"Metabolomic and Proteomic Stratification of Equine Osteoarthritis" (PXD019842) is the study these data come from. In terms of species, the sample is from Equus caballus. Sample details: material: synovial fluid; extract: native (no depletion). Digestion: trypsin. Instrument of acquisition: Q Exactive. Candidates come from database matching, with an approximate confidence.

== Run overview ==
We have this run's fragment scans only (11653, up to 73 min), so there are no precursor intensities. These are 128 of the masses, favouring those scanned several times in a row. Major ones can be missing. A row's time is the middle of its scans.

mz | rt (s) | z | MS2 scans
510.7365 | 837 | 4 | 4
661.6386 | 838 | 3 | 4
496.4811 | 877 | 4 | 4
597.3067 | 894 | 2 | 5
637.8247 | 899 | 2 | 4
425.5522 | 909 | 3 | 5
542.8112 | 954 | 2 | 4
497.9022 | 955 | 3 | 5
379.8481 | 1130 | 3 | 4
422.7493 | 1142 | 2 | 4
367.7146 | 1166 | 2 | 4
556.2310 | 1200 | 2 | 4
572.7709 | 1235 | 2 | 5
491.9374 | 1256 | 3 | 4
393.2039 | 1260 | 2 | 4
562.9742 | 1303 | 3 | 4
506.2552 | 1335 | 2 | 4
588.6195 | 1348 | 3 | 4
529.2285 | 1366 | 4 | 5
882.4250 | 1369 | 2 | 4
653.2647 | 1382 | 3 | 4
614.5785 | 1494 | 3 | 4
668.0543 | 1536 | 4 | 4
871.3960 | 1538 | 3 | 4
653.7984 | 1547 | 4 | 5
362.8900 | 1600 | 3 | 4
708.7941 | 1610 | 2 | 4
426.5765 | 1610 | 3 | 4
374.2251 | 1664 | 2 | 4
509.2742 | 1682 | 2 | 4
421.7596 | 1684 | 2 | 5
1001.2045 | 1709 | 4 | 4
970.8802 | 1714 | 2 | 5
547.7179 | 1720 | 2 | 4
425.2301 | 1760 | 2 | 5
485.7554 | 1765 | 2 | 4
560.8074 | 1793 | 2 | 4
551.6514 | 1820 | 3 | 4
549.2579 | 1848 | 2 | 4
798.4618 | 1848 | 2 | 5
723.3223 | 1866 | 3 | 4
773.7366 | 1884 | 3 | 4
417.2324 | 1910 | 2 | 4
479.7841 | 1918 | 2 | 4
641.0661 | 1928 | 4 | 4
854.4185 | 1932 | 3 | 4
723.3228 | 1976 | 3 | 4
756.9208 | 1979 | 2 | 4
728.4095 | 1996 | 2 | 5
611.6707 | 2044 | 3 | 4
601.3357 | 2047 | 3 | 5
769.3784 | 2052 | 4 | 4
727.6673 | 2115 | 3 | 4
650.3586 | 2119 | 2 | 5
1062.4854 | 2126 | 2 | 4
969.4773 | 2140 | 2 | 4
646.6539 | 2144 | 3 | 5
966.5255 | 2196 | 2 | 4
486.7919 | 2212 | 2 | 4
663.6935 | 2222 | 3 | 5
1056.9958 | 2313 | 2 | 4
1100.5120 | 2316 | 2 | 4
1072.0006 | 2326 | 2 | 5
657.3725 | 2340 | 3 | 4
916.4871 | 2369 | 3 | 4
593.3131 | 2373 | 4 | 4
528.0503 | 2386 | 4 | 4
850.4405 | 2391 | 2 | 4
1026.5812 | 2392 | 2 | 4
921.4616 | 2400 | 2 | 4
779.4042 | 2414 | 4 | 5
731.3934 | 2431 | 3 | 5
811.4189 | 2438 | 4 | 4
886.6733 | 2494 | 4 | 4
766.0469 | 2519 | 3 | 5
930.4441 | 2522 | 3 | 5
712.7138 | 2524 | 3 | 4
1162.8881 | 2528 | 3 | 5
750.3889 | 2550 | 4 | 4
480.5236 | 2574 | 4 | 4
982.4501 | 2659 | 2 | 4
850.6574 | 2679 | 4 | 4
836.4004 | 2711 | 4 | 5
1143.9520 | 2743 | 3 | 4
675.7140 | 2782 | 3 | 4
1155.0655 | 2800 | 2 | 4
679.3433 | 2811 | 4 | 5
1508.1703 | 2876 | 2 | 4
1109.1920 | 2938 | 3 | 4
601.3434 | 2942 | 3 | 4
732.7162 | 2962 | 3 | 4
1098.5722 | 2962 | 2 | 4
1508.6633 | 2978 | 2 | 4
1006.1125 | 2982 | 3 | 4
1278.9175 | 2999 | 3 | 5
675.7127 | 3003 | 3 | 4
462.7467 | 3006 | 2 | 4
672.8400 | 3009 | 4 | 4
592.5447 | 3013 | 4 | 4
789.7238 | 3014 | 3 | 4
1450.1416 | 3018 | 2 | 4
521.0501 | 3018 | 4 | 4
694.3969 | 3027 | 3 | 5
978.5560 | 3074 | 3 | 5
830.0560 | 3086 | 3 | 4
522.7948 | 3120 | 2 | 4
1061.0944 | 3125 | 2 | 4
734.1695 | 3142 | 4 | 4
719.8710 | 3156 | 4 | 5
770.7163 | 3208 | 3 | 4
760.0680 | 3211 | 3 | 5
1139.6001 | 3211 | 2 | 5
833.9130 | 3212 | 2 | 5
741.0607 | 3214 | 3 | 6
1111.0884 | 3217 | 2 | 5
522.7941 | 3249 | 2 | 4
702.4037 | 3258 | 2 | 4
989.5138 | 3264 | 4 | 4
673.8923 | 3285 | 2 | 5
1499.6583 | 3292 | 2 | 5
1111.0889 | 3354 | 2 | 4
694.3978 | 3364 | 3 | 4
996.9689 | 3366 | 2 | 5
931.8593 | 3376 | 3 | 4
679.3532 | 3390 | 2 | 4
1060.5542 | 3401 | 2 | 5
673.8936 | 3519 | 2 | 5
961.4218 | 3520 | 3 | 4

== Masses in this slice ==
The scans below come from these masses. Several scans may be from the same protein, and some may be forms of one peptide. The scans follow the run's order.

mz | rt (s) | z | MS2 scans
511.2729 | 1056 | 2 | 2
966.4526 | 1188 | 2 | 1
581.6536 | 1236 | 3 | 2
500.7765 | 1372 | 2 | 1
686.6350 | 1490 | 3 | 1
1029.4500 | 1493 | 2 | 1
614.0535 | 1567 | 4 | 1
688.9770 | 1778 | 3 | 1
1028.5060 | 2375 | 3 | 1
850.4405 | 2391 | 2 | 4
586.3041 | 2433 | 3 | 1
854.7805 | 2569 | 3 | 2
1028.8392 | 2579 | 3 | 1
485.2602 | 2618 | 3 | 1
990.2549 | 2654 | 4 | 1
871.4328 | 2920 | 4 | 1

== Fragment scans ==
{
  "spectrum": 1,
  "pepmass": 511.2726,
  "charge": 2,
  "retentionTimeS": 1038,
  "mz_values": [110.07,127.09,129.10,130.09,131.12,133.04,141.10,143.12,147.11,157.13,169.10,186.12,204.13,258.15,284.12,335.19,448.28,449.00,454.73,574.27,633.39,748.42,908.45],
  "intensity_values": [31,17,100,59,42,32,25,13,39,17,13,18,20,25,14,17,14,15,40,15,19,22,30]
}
Sequence: IC(cam)DK(cam)LSTK
Confidence: likely
Ions assigned: 129.10 is y1-H2O | 130.09 is y1-NH3 | 133.04 is imm(C(cam)) | 147.11 is y1 | 335.19 is y3 | 448.28 is y4 | 454.73 is y7 2+ | 574.27 is b4 | 633.39 is y5 | 748.42 is y6 | 908.45 is y7

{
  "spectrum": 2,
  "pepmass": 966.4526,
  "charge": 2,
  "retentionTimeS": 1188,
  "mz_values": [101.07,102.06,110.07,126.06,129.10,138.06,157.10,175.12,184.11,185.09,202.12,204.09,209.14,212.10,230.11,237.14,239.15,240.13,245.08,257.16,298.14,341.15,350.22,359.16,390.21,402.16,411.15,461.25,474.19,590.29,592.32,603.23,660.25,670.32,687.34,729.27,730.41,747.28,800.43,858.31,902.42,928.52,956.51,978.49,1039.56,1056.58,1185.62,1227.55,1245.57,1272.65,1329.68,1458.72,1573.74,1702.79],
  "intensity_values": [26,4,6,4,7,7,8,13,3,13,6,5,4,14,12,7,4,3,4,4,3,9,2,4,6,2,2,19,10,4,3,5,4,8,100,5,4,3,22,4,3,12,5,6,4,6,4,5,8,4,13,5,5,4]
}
Sequence: (cam)-ATEDEGSEQKIPEATNR
Confidence: probable
Ions assigned: 101.07 is a1 | 102.06 is imm(E) | 175.12 is y1 | 202.12 is a2 | 212.10 is b2-H2O | 230.11 is b2 | 245.08 is ED internal | 257.16 is QK internal | 298.14 is PEA internal | 341.15 is b3-H2O | 359.16 is b3 | 390.21 is y3 | 402.16 is GSEQ internal | 461.25 is y4 | 474.19 is b4 | 590.29 is y5 | 603.23 is b5 | 660.25 is b6 | 670.32 is y6-NH3 | 687.34 is y6 | 729.27 is b7-H2O | 747.28 is b7 | 800.43 is y7 | 858.31 is b8-H2O | 902.42 is y16 2+ | 928.52 is y8 | 1039.56 is y9-NH3 | 1056.58 is y9 | 1185.62 is y10 | 1227.55 is b11-H2O | 1245.57 is b11 | 1272.65 is y11 | 1329.68 is y12 | 1458.72 is y13 | 1573.74 is y14 | 1702.79 is y15

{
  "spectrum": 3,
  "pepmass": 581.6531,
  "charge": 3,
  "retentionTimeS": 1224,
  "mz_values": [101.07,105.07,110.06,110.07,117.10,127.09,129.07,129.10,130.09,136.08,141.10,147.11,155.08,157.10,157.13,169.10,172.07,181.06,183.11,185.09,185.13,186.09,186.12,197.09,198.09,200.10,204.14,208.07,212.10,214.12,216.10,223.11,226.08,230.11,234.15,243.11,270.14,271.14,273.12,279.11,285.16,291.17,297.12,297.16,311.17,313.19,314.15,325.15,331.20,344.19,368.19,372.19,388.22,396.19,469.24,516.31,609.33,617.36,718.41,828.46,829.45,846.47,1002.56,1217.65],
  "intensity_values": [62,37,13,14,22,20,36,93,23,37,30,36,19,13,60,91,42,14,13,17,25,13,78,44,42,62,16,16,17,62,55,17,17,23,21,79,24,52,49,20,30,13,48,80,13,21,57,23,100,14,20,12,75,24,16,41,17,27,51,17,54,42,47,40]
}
Sequence: VNGAAISQGVQTTK(cam)PSK
Confidence: likely
Ions assigned: 101.07 is imm(Q) | 129.10 is y1-H2O | 130.09 is y1-NH3 | 147.11 is y1 | 157.10 is y3-H2O 2+ | 186.12 is a2 | 197.09 is b2-NH3 | 200.10 is GAA internal | 214.12 is b2 | 234.15 is y2 | 243.11 is NGA internal | 271.14 is b3 | 273.12 is SQG internal | 285.16 is QGV internal | 313.19 is y3-H2O | 314.15 is NGAA internal | 325.15 is b4-NH3 | 331.20 is y3 | 372.19 is SQGV internal | 388.22 is TTK(cam) internal | 396.19 is b5-NH3 | 516.31 is y4 | 609.33 is y11 2+ | 617.36 is y5 | 718.41 is y6 | 828.46 is y7-H2O | 829.45 is y7-NH3 | 846.47 is y7 | 1002.56 is y9 | 1217.65 is y11

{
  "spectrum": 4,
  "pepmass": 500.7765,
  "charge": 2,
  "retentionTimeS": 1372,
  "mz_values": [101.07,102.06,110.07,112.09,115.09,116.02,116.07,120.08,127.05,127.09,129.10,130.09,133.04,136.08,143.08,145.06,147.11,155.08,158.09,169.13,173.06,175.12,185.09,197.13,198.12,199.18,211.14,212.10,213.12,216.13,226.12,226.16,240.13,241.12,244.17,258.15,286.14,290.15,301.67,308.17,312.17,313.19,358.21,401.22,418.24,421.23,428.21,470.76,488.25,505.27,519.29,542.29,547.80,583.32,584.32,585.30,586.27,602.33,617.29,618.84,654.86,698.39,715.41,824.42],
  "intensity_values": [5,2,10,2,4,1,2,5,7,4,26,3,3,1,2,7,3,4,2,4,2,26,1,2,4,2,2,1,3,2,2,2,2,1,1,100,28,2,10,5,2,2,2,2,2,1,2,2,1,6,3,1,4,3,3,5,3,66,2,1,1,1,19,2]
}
Sequence: (cam)-DLLPSKDR
Confidence: probable
Ions assigned: 112.09 is imm(R-NH3) | 145.06 is a1 | 158.09 is y1-NH3 | 173.06 is b1 | 175.12 is y1 | 185.09 is PS internal | 198.12 is SK-H2O internal | 211.14 is LP internal | 216.13 is SK internal | 258.15 is a2 | 286.14 is b2 | 290.15 is y2 | 301.67 is y5 2+ | 313.19 is PSK internal | 358.21 is y6 2+ | 401.22 is y3-NH3 | 418.24 is y3 | 428.21 is PSKD internal | 488.25 is y4-NH3 | 505.27 is y4 | 584.32 is y5-H2O | 585.30 is y5-NH3 | 602.33 is y5 | 698.39 is y6-NH3 | 715.41 is y6

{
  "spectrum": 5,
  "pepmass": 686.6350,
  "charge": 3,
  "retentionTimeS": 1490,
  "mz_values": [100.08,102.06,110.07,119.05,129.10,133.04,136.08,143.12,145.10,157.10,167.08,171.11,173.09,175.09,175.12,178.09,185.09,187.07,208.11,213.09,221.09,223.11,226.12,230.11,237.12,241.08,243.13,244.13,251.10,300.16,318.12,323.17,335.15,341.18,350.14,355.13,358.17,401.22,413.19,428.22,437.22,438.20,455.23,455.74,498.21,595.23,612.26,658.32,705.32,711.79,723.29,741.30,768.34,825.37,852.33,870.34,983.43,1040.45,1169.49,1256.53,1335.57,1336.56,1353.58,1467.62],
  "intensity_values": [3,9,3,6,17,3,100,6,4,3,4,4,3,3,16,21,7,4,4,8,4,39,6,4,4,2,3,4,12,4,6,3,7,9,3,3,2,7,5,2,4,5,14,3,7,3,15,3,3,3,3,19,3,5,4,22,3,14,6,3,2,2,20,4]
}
Sequence: YSPDKNPSEGLEENYC(cam)R
Confidence: confident
Ions assigned: 102.06 is imm(E) | 133.04 is imm(C(cam)) | 136.08 is imm(Y) | 143.12 is GL-CO internal | 157.10 is SP-CO internal | 167.08 is SP-H2O internal | 171.11 is GL internal | 175.12 is y1 | 185.09 is SP internal | 187.07 is EG internal | 213.09 is PD internal | 223.11 is a2 | 243.13 is LE internal | 244.13 is DK internal | 251.10 is b2 | 300.16 is EGL internal | 318.12 is y2-NH3 | 335.15 is y2 | 341.18 is PDK internal | 358.17 is DKN internal | 428.22 is SPDK internal | 455.23 is PDKN internal | 498.21 is y3 | 595.23 is y4-NH3 | 612.26 is y4 | 705.32 is b6 | 723.29 is y5-H2O | 741.30 is y5 | 852.33 is y6-H2O | 870.34 is y6 | 983.43 is y7 | 1040.45 is y8 | 1169.49 is y9 | 1256.53 is y10 | 1335.57 is y11-H2O | 1336.56 is y11-NH3 | 1353.58 is y11 | 1467.62 is y12

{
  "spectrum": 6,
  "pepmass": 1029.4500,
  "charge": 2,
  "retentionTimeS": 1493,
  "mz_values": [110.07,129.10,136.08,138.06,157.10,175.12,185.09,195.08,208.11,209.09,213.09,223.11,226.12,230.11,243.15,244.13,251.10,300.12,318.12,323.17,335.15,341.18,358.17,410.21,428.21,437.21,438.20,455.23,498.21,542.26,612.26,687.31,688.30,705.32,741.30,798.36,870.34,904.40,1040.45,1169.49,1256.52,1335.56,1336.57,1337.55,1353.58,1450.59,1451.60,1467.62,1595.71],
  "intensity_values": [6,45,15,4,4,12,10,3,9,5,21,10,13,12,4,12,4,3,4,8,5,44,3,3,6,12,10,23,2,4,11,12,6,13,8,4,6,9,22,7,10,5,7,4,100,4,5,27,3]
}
The same neutral mass as scan 5, at another charge and at about the same time. Recurring here: that scan's y4, y5, y6, y8, y9, y10, y11 and y12.
Sequence: YSPDKNPSEGLEENYC(cam)R
Confidence: confident
Ions assigned: 136.08 is imm(Y) | 157.10 is SP-CO internal | 175.12 is y1 | 185.09 is SP internal | 213.09 is PD internal | 223.11 is a2 | 243.15 is KN internal | 244.13 is DK internal | 251.10 is b2 | 300.12 is SPD internal | 318.12 is y2-NH3 | 335.15 is y2 | 341.18 is PDK internal | 358.17 is DKN internal | 428.21 is SPDK internal | 455.23 is PDKN internal | 498.21 is y3 | 612.26 is y4 | 687.31 is b6-H2O | 688.30 is b6-NH3 | 705.32 is b6 | 741.30 is y5 | 798.36 is y13 2+ | 870.34 is y6 | 904.40 is y15 2+ | 1040.45 is y8 | 1169.49 is y9 | 1256.52 is y10 | 1335.56 is y11-H2O | 1336.57 is y11-H2O iso1 | 1353.58 is y11 | 1450.59 is y12-NH3 | 1451.60 is y12-NH3 iso1 | 1467.62 is y12 | 1595.71 is y13

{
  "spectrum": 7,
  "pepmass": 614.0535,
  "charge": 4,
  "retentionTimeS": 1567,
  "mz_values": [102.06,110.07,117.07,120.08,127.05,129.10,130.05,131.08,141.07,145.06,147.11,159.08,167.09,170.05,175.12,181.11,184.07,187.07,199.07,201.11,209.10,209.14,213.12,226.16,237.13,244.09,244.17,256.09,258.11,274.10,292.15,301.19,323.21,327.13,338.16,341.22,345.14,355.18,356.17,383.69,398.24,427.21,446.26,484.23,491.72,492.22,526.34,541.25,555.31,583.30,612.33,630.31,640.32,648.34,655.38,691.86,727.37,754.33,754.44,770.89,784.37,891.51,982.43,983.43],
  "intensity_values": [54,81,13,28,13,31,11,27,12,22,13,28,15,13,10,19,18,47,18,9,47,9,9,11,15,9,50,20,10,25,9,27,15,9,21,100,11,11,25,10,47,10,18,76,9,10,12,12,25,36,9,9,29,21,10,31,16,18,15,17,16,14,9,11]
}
Sequence: HAFAGVGSGESASGEAFHVEK(cam)PPK
Confidence: likely
Ions assigned: 102.06 is imm(E) | 110.07 is imm(H) | 117.07 is GS-CO internal | 120.08 is imm(F) | 127.05 is GS-H2O internal | 129.10 is y1-H2O | 131.08 is SA-CO internal | 141.07 is SA-H2O internal | 145.06 is GS internal | 147.11 is y1 | 159.08 is SA internal | 181.11 is a2 | 187.07 is GE internal | 209.10 is b2 | 209.14 is HV-CO internal | 226.16 is y2-H2O | 237.13 is HV internal | 244.17 is y2 | 256.09 is SGE-H2O internal | 258.11 is GEA internal | 274.10 is SGE internal | 292.15 is b6 2+ | 323.21 is y3-H2O | 338.16 is b3-H2O | 341.22 is y3 | 345.14 is GESA internal | 355.18 is b8-H2O 2+ | 356.17 is b3 | 383.69 is b9-H2O 2+ | 427.21 is b4 | 446.26 is y7 2+ | 484.23 is b5 | 526.34 is y4 | 555.31 is y9 2+ | 583.30 is b6 | 612.33 is a7 | 640.32 is b7 | 648.34 is y11 2+ | 655.38 is y5 | 691.86 is y12 2+ | 727.37 is y13 2+ | 754.44 is y6 | 770.89 is y14 2+ | 784.37 is b9 | 891.51 is y7 | 982.43 is b11-H2O | 983.43 is b11-H2O iso1

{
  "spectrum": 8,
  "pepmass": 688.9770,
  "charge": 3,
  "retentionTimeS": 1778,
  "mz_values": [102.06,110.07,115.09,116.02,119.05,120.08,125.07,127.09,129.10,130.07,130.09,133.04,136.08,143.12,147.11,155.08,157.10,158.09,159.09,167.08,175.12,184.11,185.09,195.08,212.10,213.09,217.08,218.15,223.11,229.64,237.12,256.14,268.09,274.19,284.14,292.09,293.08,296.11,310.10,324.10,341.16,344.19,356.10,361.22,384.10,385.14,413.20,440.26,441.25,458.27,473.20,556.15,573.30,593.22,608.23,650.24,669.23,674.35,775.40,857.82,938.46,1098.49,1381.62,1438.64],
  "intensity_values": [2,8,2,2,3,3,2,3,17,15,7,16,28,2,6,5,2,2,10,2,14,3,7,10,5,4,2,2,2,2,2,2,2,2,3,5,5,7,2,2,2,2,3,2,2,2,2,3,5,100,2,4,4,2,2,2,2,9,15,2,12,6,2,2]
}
Sequence: NPDGDKGPWC(cam)YTTDPSVR
Confidence: confident
Ions assigned: 127.09 is GP-CO internal | 133.04 is imm(C(cam)) | 136.08 is imm(Y) | 155.08 is GP internal | 157.10 is PS-CO internal | 158.09 is y1-NH3 | 159.09 is imm(W) | 167.08 is PS-H2O internal | 175.12 is y1 | 184.11 is a2 | 185.09 is PS internal | 195.08 is b2-NH3 | 212.10 is b2 | 213.09 is PD internal | 217.08 is TD internal | 229.64 is y4 2+ | 256.14 is PW-CO internal | 274.19 is y2 | 284.14 is PW internal | 296.11 is C(cam)Y-CO internal | 310.10 is b3-NH3 | 324.10 is C(cam)Y internal | 341.16 is GPW internal | 344.19 is y3-NH3 | 361.22 is y3 | 385.14 is PDGD internal | 440.26 is y4-H2O | 441.25 is y4-NH3 | 458.27 is y4 | 573.30 is y5 | 674.35 is y6 | 775.40 is y7 | 938.46 is y8 | 1098.49 is y9 | 1381.62 is y11 | 1438.64 is y12

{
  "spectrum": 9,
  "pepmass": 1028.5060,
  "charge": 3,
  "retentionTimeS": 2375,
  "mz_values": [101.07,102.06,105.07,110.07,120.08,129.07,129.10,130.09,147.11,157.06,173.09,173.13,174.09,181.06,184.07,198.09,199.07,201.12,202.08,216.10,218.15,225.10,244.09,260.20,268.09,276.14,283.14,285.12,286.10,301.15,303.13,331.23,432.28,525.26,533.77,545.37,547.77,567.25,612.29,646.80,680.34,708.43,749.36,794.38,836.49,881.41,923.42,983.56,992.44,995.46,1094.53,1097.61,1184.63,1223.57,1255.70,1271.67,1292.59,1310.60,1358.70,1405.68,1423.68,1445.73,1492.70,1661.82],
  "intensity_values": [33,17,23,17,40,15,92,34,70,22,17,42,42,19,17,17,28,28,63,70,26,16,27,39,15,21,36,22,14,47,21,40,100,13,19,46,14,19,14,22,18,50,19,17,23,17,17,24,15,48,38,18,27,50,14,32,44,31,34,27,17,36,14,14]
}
Sequence: NSVNELSHNVESISQSSSSNFQYITALK
Confidence: confident
Ions assigned: 101.07 is imm(Q) | 102.06 is imm(E) | 110.07 is imm(H) | 120.08 is imm(F) | 129.10 is y1-H2O | 130.09 is y1-NH3 | 147.11 is y1 | 173.09 is TA internal | 173.13 is LS-CO internal | 174.09 is a2 | 184.07 is b2-H2O | 198.09 is SQ-H2O internal | 201.12 is LS internal | 202.08 is b2 | 216.10 is SQ internal | 225.10 is SH internal | 244.09 is NE internal | 260.20 is y2 | 276.14 is FQ internal | 283.14 is b3-H2O | 285.12 is SQS-H2O internal | 301.15 is b3 | 303.13 is SQS internal | 331.23 is y3 | 432.28 is y4 | 545.37 is y5 | 547.77 is b10 2+ | 612.29 is b11 2+ | 646.80 is b12-H2O 2+ | 708.43 is y6 | 836.49 is y7 | 881.41 is b8 | 983.56 is y8 | 995.46 is b9 | 1094.53 is b10 | 1097.61 is y9 | 1184.63 is y10 | 1223.57 is b11 | 1271.67 is y11 | 1292.59 is b12-H2O | 1310.60 is b12 | 1358.70 is y12 | 1405.68 is b13-H2O | 1423.68 is b13 | 1445.73 is y13 | 1492.70 is b14-H2O

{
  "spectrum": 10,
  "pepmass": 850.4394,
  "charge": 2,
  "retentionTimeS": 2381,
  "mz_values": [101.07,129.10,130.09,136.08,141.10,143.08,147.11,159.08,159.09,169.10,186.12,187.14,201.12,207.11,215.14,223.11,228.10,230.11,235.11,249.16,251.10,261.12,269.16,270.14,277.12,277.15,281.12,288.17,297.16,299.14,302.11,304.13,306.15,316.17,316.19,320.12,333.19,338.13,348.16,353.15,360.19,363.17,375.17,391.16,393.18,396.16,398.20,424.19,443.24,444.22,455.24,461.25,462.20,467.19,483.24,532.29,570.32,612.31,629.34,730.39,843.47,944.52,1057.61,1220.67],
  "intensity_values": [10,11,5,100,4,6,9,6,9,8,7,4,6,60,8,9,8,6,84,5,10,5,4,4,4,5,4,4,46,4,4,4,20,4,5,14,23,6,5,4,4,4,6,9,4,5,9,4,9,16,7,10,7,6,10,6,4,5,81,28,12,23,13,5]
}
Sequence: YAASSYLTLTPAQWK
Confidence: confident
Ions assigned: 101.07 is imm(Q) | 129.10 is y1-H2O | 130.09 is y1-NH3 | 136.08 is imm(Y) | 141.10 is PA-CO internal | 143.08 is AA internal | 147.11 is y1 | 159.08 is AS internal | 159.09 is imm(W) | 169.10 is PA internal | 187.14 is LT-CO internal | 207.11 is a2 | 215.14 is LT internal | 223.11 is SY-CO internal | 230.11 is AAS internal | 235.11 is b2 | 249.16 is YL-CO internal | 251.10 is SY internal | 270.14 is TPA internal | 277.15 is YL internal | 297.16 is PAQ internal | 306.15 is b3 | 316.17 is y2-NH3 | 316.19 is TLT internal | 320.12 is SSY-H2O internal | 333.19 is y2 | 338.13 is SSY internal | 375.17 is b4-H2O | 393.18 is b4 | 398.20 is TPAQ internal | 443.24 is y3-H2O | 444.22 is y3-NH3 | 461.25 is y3 | 462.20 is b5-H2O | 483.24 is PAQW internal | 532.29 is y4 | 612.31 is y5-NH3 | 629.34 is y5 | 730.39 is y6 | 843.47 is y7 | 944.52 is y8 | 1057.61 is y9 | 1220.67 is y10

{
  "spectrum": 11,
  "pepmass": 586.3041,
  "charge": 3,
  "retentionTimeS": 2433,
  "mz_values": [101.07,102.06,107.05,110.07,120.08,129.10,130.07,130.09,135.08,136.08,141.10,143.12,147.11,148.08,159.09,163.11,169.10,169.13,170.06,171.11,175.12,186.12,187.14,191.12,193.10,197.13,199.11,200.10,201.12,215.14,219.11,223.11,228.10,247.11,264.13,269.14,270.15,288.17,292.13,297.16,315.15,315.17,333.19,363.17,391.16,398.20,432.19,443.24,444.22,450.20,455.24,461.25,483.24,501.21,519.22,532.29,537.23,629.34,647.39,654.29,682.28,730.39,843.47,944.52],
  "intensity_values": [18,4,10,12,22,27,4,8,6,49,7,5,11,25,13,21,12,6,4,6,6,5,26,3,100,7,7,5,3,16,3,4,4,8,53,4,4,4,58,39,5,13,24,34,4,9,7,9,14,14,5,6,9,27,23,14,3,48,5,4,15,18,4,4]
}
Against scan 10, the neutral mass is about 57.03 Da heavier. Shared peaks include that scan's y1, y2, y3, y4, y5, y6, y7 and y8. Moved by the same mass: that scan's b2 to 292.13, b3 to 363.17, b4 to 450.20.
Sequence: (cam)-YAASSYLTLTPAQWK
Confidence: likely
Ions assigned: 101.07 is imm(Q) | 129.10 is y1-H2O | 130.09 is y1-NH3 | 136.08 is imm(Y) | 141.10 is PA-CO internal | 147.11 is y1 | 159.09 is imm(W) | 169.10 is PA internal | 171.11 is TP-CO internal | 187.14 is LT-CO internal | 193.10 is a1 | 197.13 is LT-H2O internal | 199.11 is TP internal | 200.10 is AQ internal | 215.14 is LT internal | 264.13 is a2 | 270.15 is TPA internal | 292.13 is b2 | 297.16 is PAQ internal | 315.15 is QW internal | 315.17 is y5 2+ | 333.19 is y2 | 363.17 is b3 | 398.20 is TPAQ internal | 432.19 is b4-H2O | 443.24 is y3-H2O | 444.22 is y3-NH3 | 450.20 is b4 | 461.25 is y3 | 483.24 is PAQW internal | 519.22 is b5-H2O | 532.29 is y4 | 537.23 is b5 | 629.34 is y5 | 682.28 is b6-H2O | 730.39 is y6 | 843.47 is y7 | 944.52 is y8

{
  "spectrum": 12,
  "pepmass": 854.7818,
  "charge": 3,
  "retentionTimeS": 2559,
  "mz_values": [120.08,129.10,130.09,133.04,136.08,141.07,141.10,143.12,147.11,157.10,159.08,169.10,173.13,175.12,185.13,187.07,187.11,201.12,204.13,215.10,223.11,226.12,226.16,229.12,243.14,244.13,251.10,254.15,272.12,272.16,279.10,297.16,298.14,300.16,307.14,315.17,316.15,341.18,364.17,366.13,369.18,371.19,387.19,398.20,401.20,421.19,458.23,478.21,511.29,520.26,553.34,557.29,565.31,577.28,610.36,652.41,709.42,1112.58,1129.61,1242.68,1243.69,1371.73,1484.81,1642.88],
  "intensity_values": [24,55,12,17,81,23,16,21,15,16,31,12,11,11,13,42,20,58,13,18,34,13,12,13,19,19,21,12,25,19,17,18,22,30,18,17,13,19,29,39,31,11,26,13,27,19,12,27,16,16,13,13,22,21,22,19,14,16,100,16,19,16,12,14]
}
Sequence: ADLSYDVGVSALEIPK(cam)DIVVNC(cam)K
Confidence: possible
Competing matches: ADLSYDVGVSALEIPKD(cam)IVVNC(cam)K, unlikely
The doubt is over which residue is modified.
Ions assigned (top candidate): 129.10 is y1-H2O | 130.09 is y1-NH3 | 133.04 is imm(C(cam)) | 136.08 is imm(Y) | 147.11 is y1 | 159.08 is a2 | 187.07 is b2 | 226.12 is GVS-H2O internal | 244.13 is GVS internal | 272.12 is DVG internal | 272.16 is a3 | 298.14 is DLS-H2O internal | 300.16 is b3 | 307.14 is y2 | 315.17 is GVSA internal | 316.15 is DLS internal | 366.13 is SYD internal | 369.18 is b4-H2O | 371.19 is DVGV internal | 387.19 is b4 | 398.20 is PK(cam)D internal | 401.20 is SALE internal | 421.19 is y3 | 511.29 is IPK(cam)D internal | 520.26 is y4 | 565.31 is y9 2+ | 610.36 is PK(cam)DIV internal | 709.42 is PK(cam)DIVV internal | 1112.58 is y9-NH3 | 1129.61 is y9 | 1242.68 is y10 | 1243.69 is y10 iso1 | 1371.73 is y11 | 1484.81 is y12 | 1642.88 is y14

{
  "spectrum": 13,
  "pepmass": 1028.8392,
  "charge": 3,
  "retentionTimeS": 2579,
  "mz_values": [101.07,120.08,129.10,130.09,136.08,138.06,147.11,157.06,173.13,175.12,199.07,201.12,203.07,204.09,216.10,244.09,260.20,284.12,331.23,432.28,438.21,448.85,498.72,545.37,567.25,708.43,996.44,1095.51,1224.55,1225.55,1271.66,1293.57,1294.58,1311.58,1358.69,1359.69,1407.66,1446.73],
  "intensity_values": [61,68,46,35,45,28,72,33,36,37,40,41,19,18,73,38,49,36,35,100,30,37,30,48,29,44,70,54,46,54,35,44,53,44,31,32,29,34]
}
Against scan 9, the neutral mass is about 1.00 Da heavier. The peaks in common include that scan's y1, y2, y3, y4, y5, y6, y11 and y12. Shifted by that mass: scan 9's b9 to 996.44, b10 to 1095.51, b11 to 1224.55, b12 to 1311.58.
Sequence: N(deam)SVNELSHNVESISQSSSSNFQYITALK
Confidence: probable
Ions assigned: 101.07 is imm(Q) | 120.08 is imm(F) | 129.10 is y1-H2O | 130.09 is y1-NH3 | 136.08 is imm(Y) | 147.11 is y1 | 173.13 is LS-CO internal | 201.12 is LS internal | 203.07 is b2 | 216.10 is SQ internal | 244.09 is NE internal | 260.20 is y2 | 284.12 is b3-H2O | 331.23 is y3 | 432.28 is y4 | 438.21 is SHNV internal | 498.72 is b9 2+ | 545.37 is y5 | 708.43 is y6 | 996.44 is b9 | 1095.51 is b10 | 1224.55 is b11 | 1225.55 is b11 iso1 | 1271.66 is y11 | 1293.57 is b12-H2O | 1294.58 is b12-H2O iso1 | 1311.58 is b12 | 1358.69 is y12 | 1359.69 is y12 iso1

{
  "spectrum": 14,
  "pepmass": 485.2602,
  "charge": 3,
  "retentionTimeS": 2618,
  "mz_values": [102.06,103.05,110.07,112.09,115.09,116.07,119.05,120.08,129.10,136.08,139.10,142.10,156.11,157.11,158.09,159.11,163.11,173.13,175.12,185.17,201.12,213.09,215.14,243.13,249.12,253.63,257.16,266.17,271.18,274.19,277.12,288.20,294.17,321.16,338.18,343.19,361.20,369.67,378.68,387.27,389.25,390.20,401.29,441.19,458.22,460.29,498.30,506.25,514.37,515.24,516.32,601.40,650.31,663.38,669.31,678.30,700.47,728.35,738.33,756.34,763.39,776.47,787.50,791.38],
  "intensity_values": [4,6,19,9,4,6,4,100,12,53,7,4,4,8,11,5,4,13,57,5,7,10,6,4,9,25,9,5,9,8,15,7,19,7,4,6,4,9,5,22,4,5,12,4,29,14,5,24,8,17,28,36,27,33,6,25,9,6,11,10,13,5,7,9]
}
Sequence: RWN(deam)GYLFELVR
Confidence: confident
Ions assigned: 102.06 is imm(E) | 112.09 is imm(R-NH3) | 120.08 is imm(F) | 136.08 is imm(Y) | 157.11 is y1-H2O | 158.09 is y1-NH3 | 175.12 is y1 | 215.14 is EL-CO internal | 243.13 is EL internal | 249.12 is FE-CO internal | 257.16 is y2-NH3 | 274.19 is y2 | 277.12 is FE internal | 343.19 is b2 | 387.27 is y3 | 390.20 is LFE internal | 441.19 is b3-NH3 | 458.22 is b3 | 498.30 is y4-H2O | 515.24 is b4 | 516.32 is y4 | 650.31 is a5 | 663.38 is y5 | 678.30 is b5 | 763.39 is a6 | 776.47 is y6 | 791.38 is b6

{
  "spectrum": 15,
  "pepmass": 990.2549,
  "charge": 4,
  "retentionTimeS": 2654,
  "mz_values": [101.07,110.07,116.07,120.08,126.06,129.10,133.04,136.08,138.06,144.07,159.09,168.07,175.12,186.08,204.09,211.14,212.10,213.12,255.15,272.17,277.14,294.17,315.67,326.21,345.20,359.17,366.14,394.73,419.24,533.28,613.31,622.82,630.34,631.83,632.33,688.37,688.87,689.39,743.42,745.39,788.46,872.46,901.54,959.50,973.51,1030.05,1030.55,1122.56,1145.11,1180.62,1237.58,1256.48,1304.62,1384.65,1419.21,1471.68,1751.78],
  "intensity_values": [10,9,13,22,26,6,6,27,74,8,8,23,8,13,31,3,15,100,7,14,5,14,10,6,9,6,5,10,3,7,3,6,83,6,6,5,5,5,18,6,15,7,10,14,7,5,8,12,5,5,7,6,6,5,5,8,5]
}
Sequence: HRPQVAVIC(cam)GSGLGGLTNQLTQAQSFDYSEIPNFPR
Confidence: confident
Ions assigned: 101.07 is imm(Q) | 110.07 is imm(H) | 120.08 is imm(F) | 133.04 is imm(C(cam)) | 136.08 is imm(Y) | 175.12 is y1 | 211.14 is IP internal | 212.10 is PN internal | 255.15 is y2-NH3 | 272.17 is y2 | 277.14 is b2-NH3 | 294.17 is b2 | 315.67 is y5 2+ | 345.20 is b6 2+ | 359.17 is PNF internal | 394.73 is b7 2+ | 419.24 is y3 | 533.28 is y4 | 613.31 is y5-NH3 | 622.82 is b12-H2O 2+ | 630.34 is y5 | 631.83 is b12 2+ | 632.33 is b12 2+ iso1 | 688.37 is b13 2+ | 688.87 is b13 2+ iso1 | 689.39 is b6 | 743.42 is y6 | 745.39 is b15 2+ | 788.46 is b7 | 872.46 is y7 | 901.54 is b8 | 959.50 is y8 | 973.51 is b19 2+ | 1030.05 is b20 2+ | 1030.55 is b20 2+ iso1 | 1122.56 is y9 | 1237.58 is y10 | 1384.65 is y11 | 1471.68 is y12

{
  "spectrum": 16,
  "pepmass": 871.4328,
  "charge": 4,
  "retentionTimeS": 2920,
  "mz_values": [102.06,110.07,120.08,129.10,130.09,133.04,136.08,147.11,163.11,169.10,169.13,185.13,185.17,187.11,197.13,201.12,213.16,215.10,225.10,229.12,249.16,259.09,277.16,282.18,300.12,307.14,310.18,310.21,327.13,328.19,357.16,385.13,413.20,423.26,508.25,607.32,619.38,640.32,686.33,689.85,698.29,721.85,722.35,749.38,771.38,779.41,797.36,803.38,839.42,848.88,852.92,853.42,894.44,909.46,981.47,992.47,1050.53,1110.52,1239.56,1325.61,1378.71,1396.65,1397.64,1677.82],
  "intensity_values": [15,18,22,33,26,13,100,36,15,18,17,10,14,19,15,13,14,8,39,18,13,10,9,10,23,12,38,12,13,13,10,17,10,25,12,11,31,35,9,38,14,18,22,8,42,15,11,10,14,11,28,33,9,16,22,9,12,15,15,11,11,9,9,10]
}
Sequence: IADAHVDKAESAAVYYLVLDVEESDC(cam)PVLYK
Confidence: confident
Ions assigned: 102.06 is imm(E) | 110.07 is imm(H) | 129.10 is y1-H2O | 130.09 is y1-NH3 | 133.04 is imm(C(cam)) | 136.08 is imm(Y) | 147.11 is y1 | 169.13 is PV-CO internal | 185.13 is b2 | 185.17 is LV-CO internal | 187.11 is VD-CO internal | 197.13 is PV internal | 201.12 is LD-CO internal | 213.16 is LV internal | 215.10 is VD internal | 229.12 is LD internal | 249.16 is YL-CO internal | 259.09 is EE internal | 277.16 is YL internal | 310.18 is y2 | 310.21 is PVL internal | 327.13 is YY internal | 328.19 is VLD internal | 357.16 is C(cam)PV internal | 423.26 is y3 | 508.25 is b5 | 607.32 is b6 | 619.38 is y5 | 640.32 is b13 2+ | 689.85 is b14 2+ | 722.35 is b7 | 771.38 is b15 2+ | 779.41 is y6 | 852.92 is b16 2+ | 853.42 is b16 2+ iso1 | 894.44 is y7 | 909.46 is b17 2+ | 981.47 is y8 | 1050.53 is b10 | 1110.52 is y9 | 1239.56 is y10 | 1378.71 is b14
Further peaks fit a co-eluting peptide: SHC(cam)IAEVKEDDLPSDLPALAADFAEDKEIC(cam)K (4+, m/z 872.42): 225.10 is b2 | 307.14 is y2 | 385.13 is b3 | 698.29 is b6 | 797.36 is b7 | 992.47 is y8 | 1325.61 is y11 | 1396.65 is y12 | 1397.64 is b12 | 1677.82 is y15

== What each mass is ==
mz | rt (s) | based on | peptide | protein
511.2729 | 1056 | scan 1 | IC(cam)DK(cam)LSTK (uncertain) | Vitamin D-binding protein (F6T0P6), if the peptide is right
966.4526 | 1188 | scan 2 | (cam)-ATEDEGSEQKIPEATNR | SERPINC1
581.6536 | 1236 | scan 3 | VNGAAISQGVQTTK(cam)PSK (uncertain) | IGL, if the peptide is right
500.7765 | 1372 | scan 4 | (cam)-DLLPSKDR | FGA
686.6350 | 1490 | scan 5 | YSPDKNPSEGLEENYC(cam)R | PLG
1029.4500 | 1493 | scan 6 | YSPDKNPSEGLEENYC(cam)R | PLG
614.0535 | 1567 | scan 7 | HAFAGVGSGESASGEAFHVEK(cam)PPK (uncertain) | AHSG, if the peptide is right
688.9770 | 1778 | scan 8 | NPDGDKGPWC(cam)YTTDPSVR | PLG
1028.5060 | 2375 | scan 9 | NSVNELSHNVESISQSSSSNFQYITALK | FGB
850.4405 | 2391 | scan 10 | YAASSYLTLTPAQWK | IGL
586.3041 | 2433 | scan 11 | (cam)-YAASSYLTLTPAQWK (uncertain) | IGL, if the peptide is right
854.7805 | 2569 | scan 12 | ADLSYDVGVSALEIPK(cam)DIVVNC(cam)K (only a guess) | hrg, if the peptide is right
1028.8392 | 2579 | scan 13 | N(deam)SVNELSHNVESISQSSSSNFQYITALK | FGB
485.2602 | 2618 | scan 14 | RWN(deam)GYLFELVR | hrg
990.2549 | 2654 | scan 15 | HRPQVAVIC(cam)GSGLGGLTNQLTQAQSFDYSEIPNFPR | Purine nucleoside phosphorylase (F7AZD1)
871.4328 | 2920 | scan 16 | IADAHVDKAESAAVYYLVLDVEESDC(cam)PVLYK | hrg

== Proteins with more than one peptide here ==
- Scans 5, 6 and 8: 2 peptides of Plasminogen (PLG, A0A9L0SQ87). These scans cover residues 204-220 and 495-512 of its 878 residues.
- Scans 14 and 16: 2 peptides of Histidine-rich glycoprotein (hrg, A0A915VF08). These scans cover residues 45-86 of its 509 residues. Scan 12 may belong here too.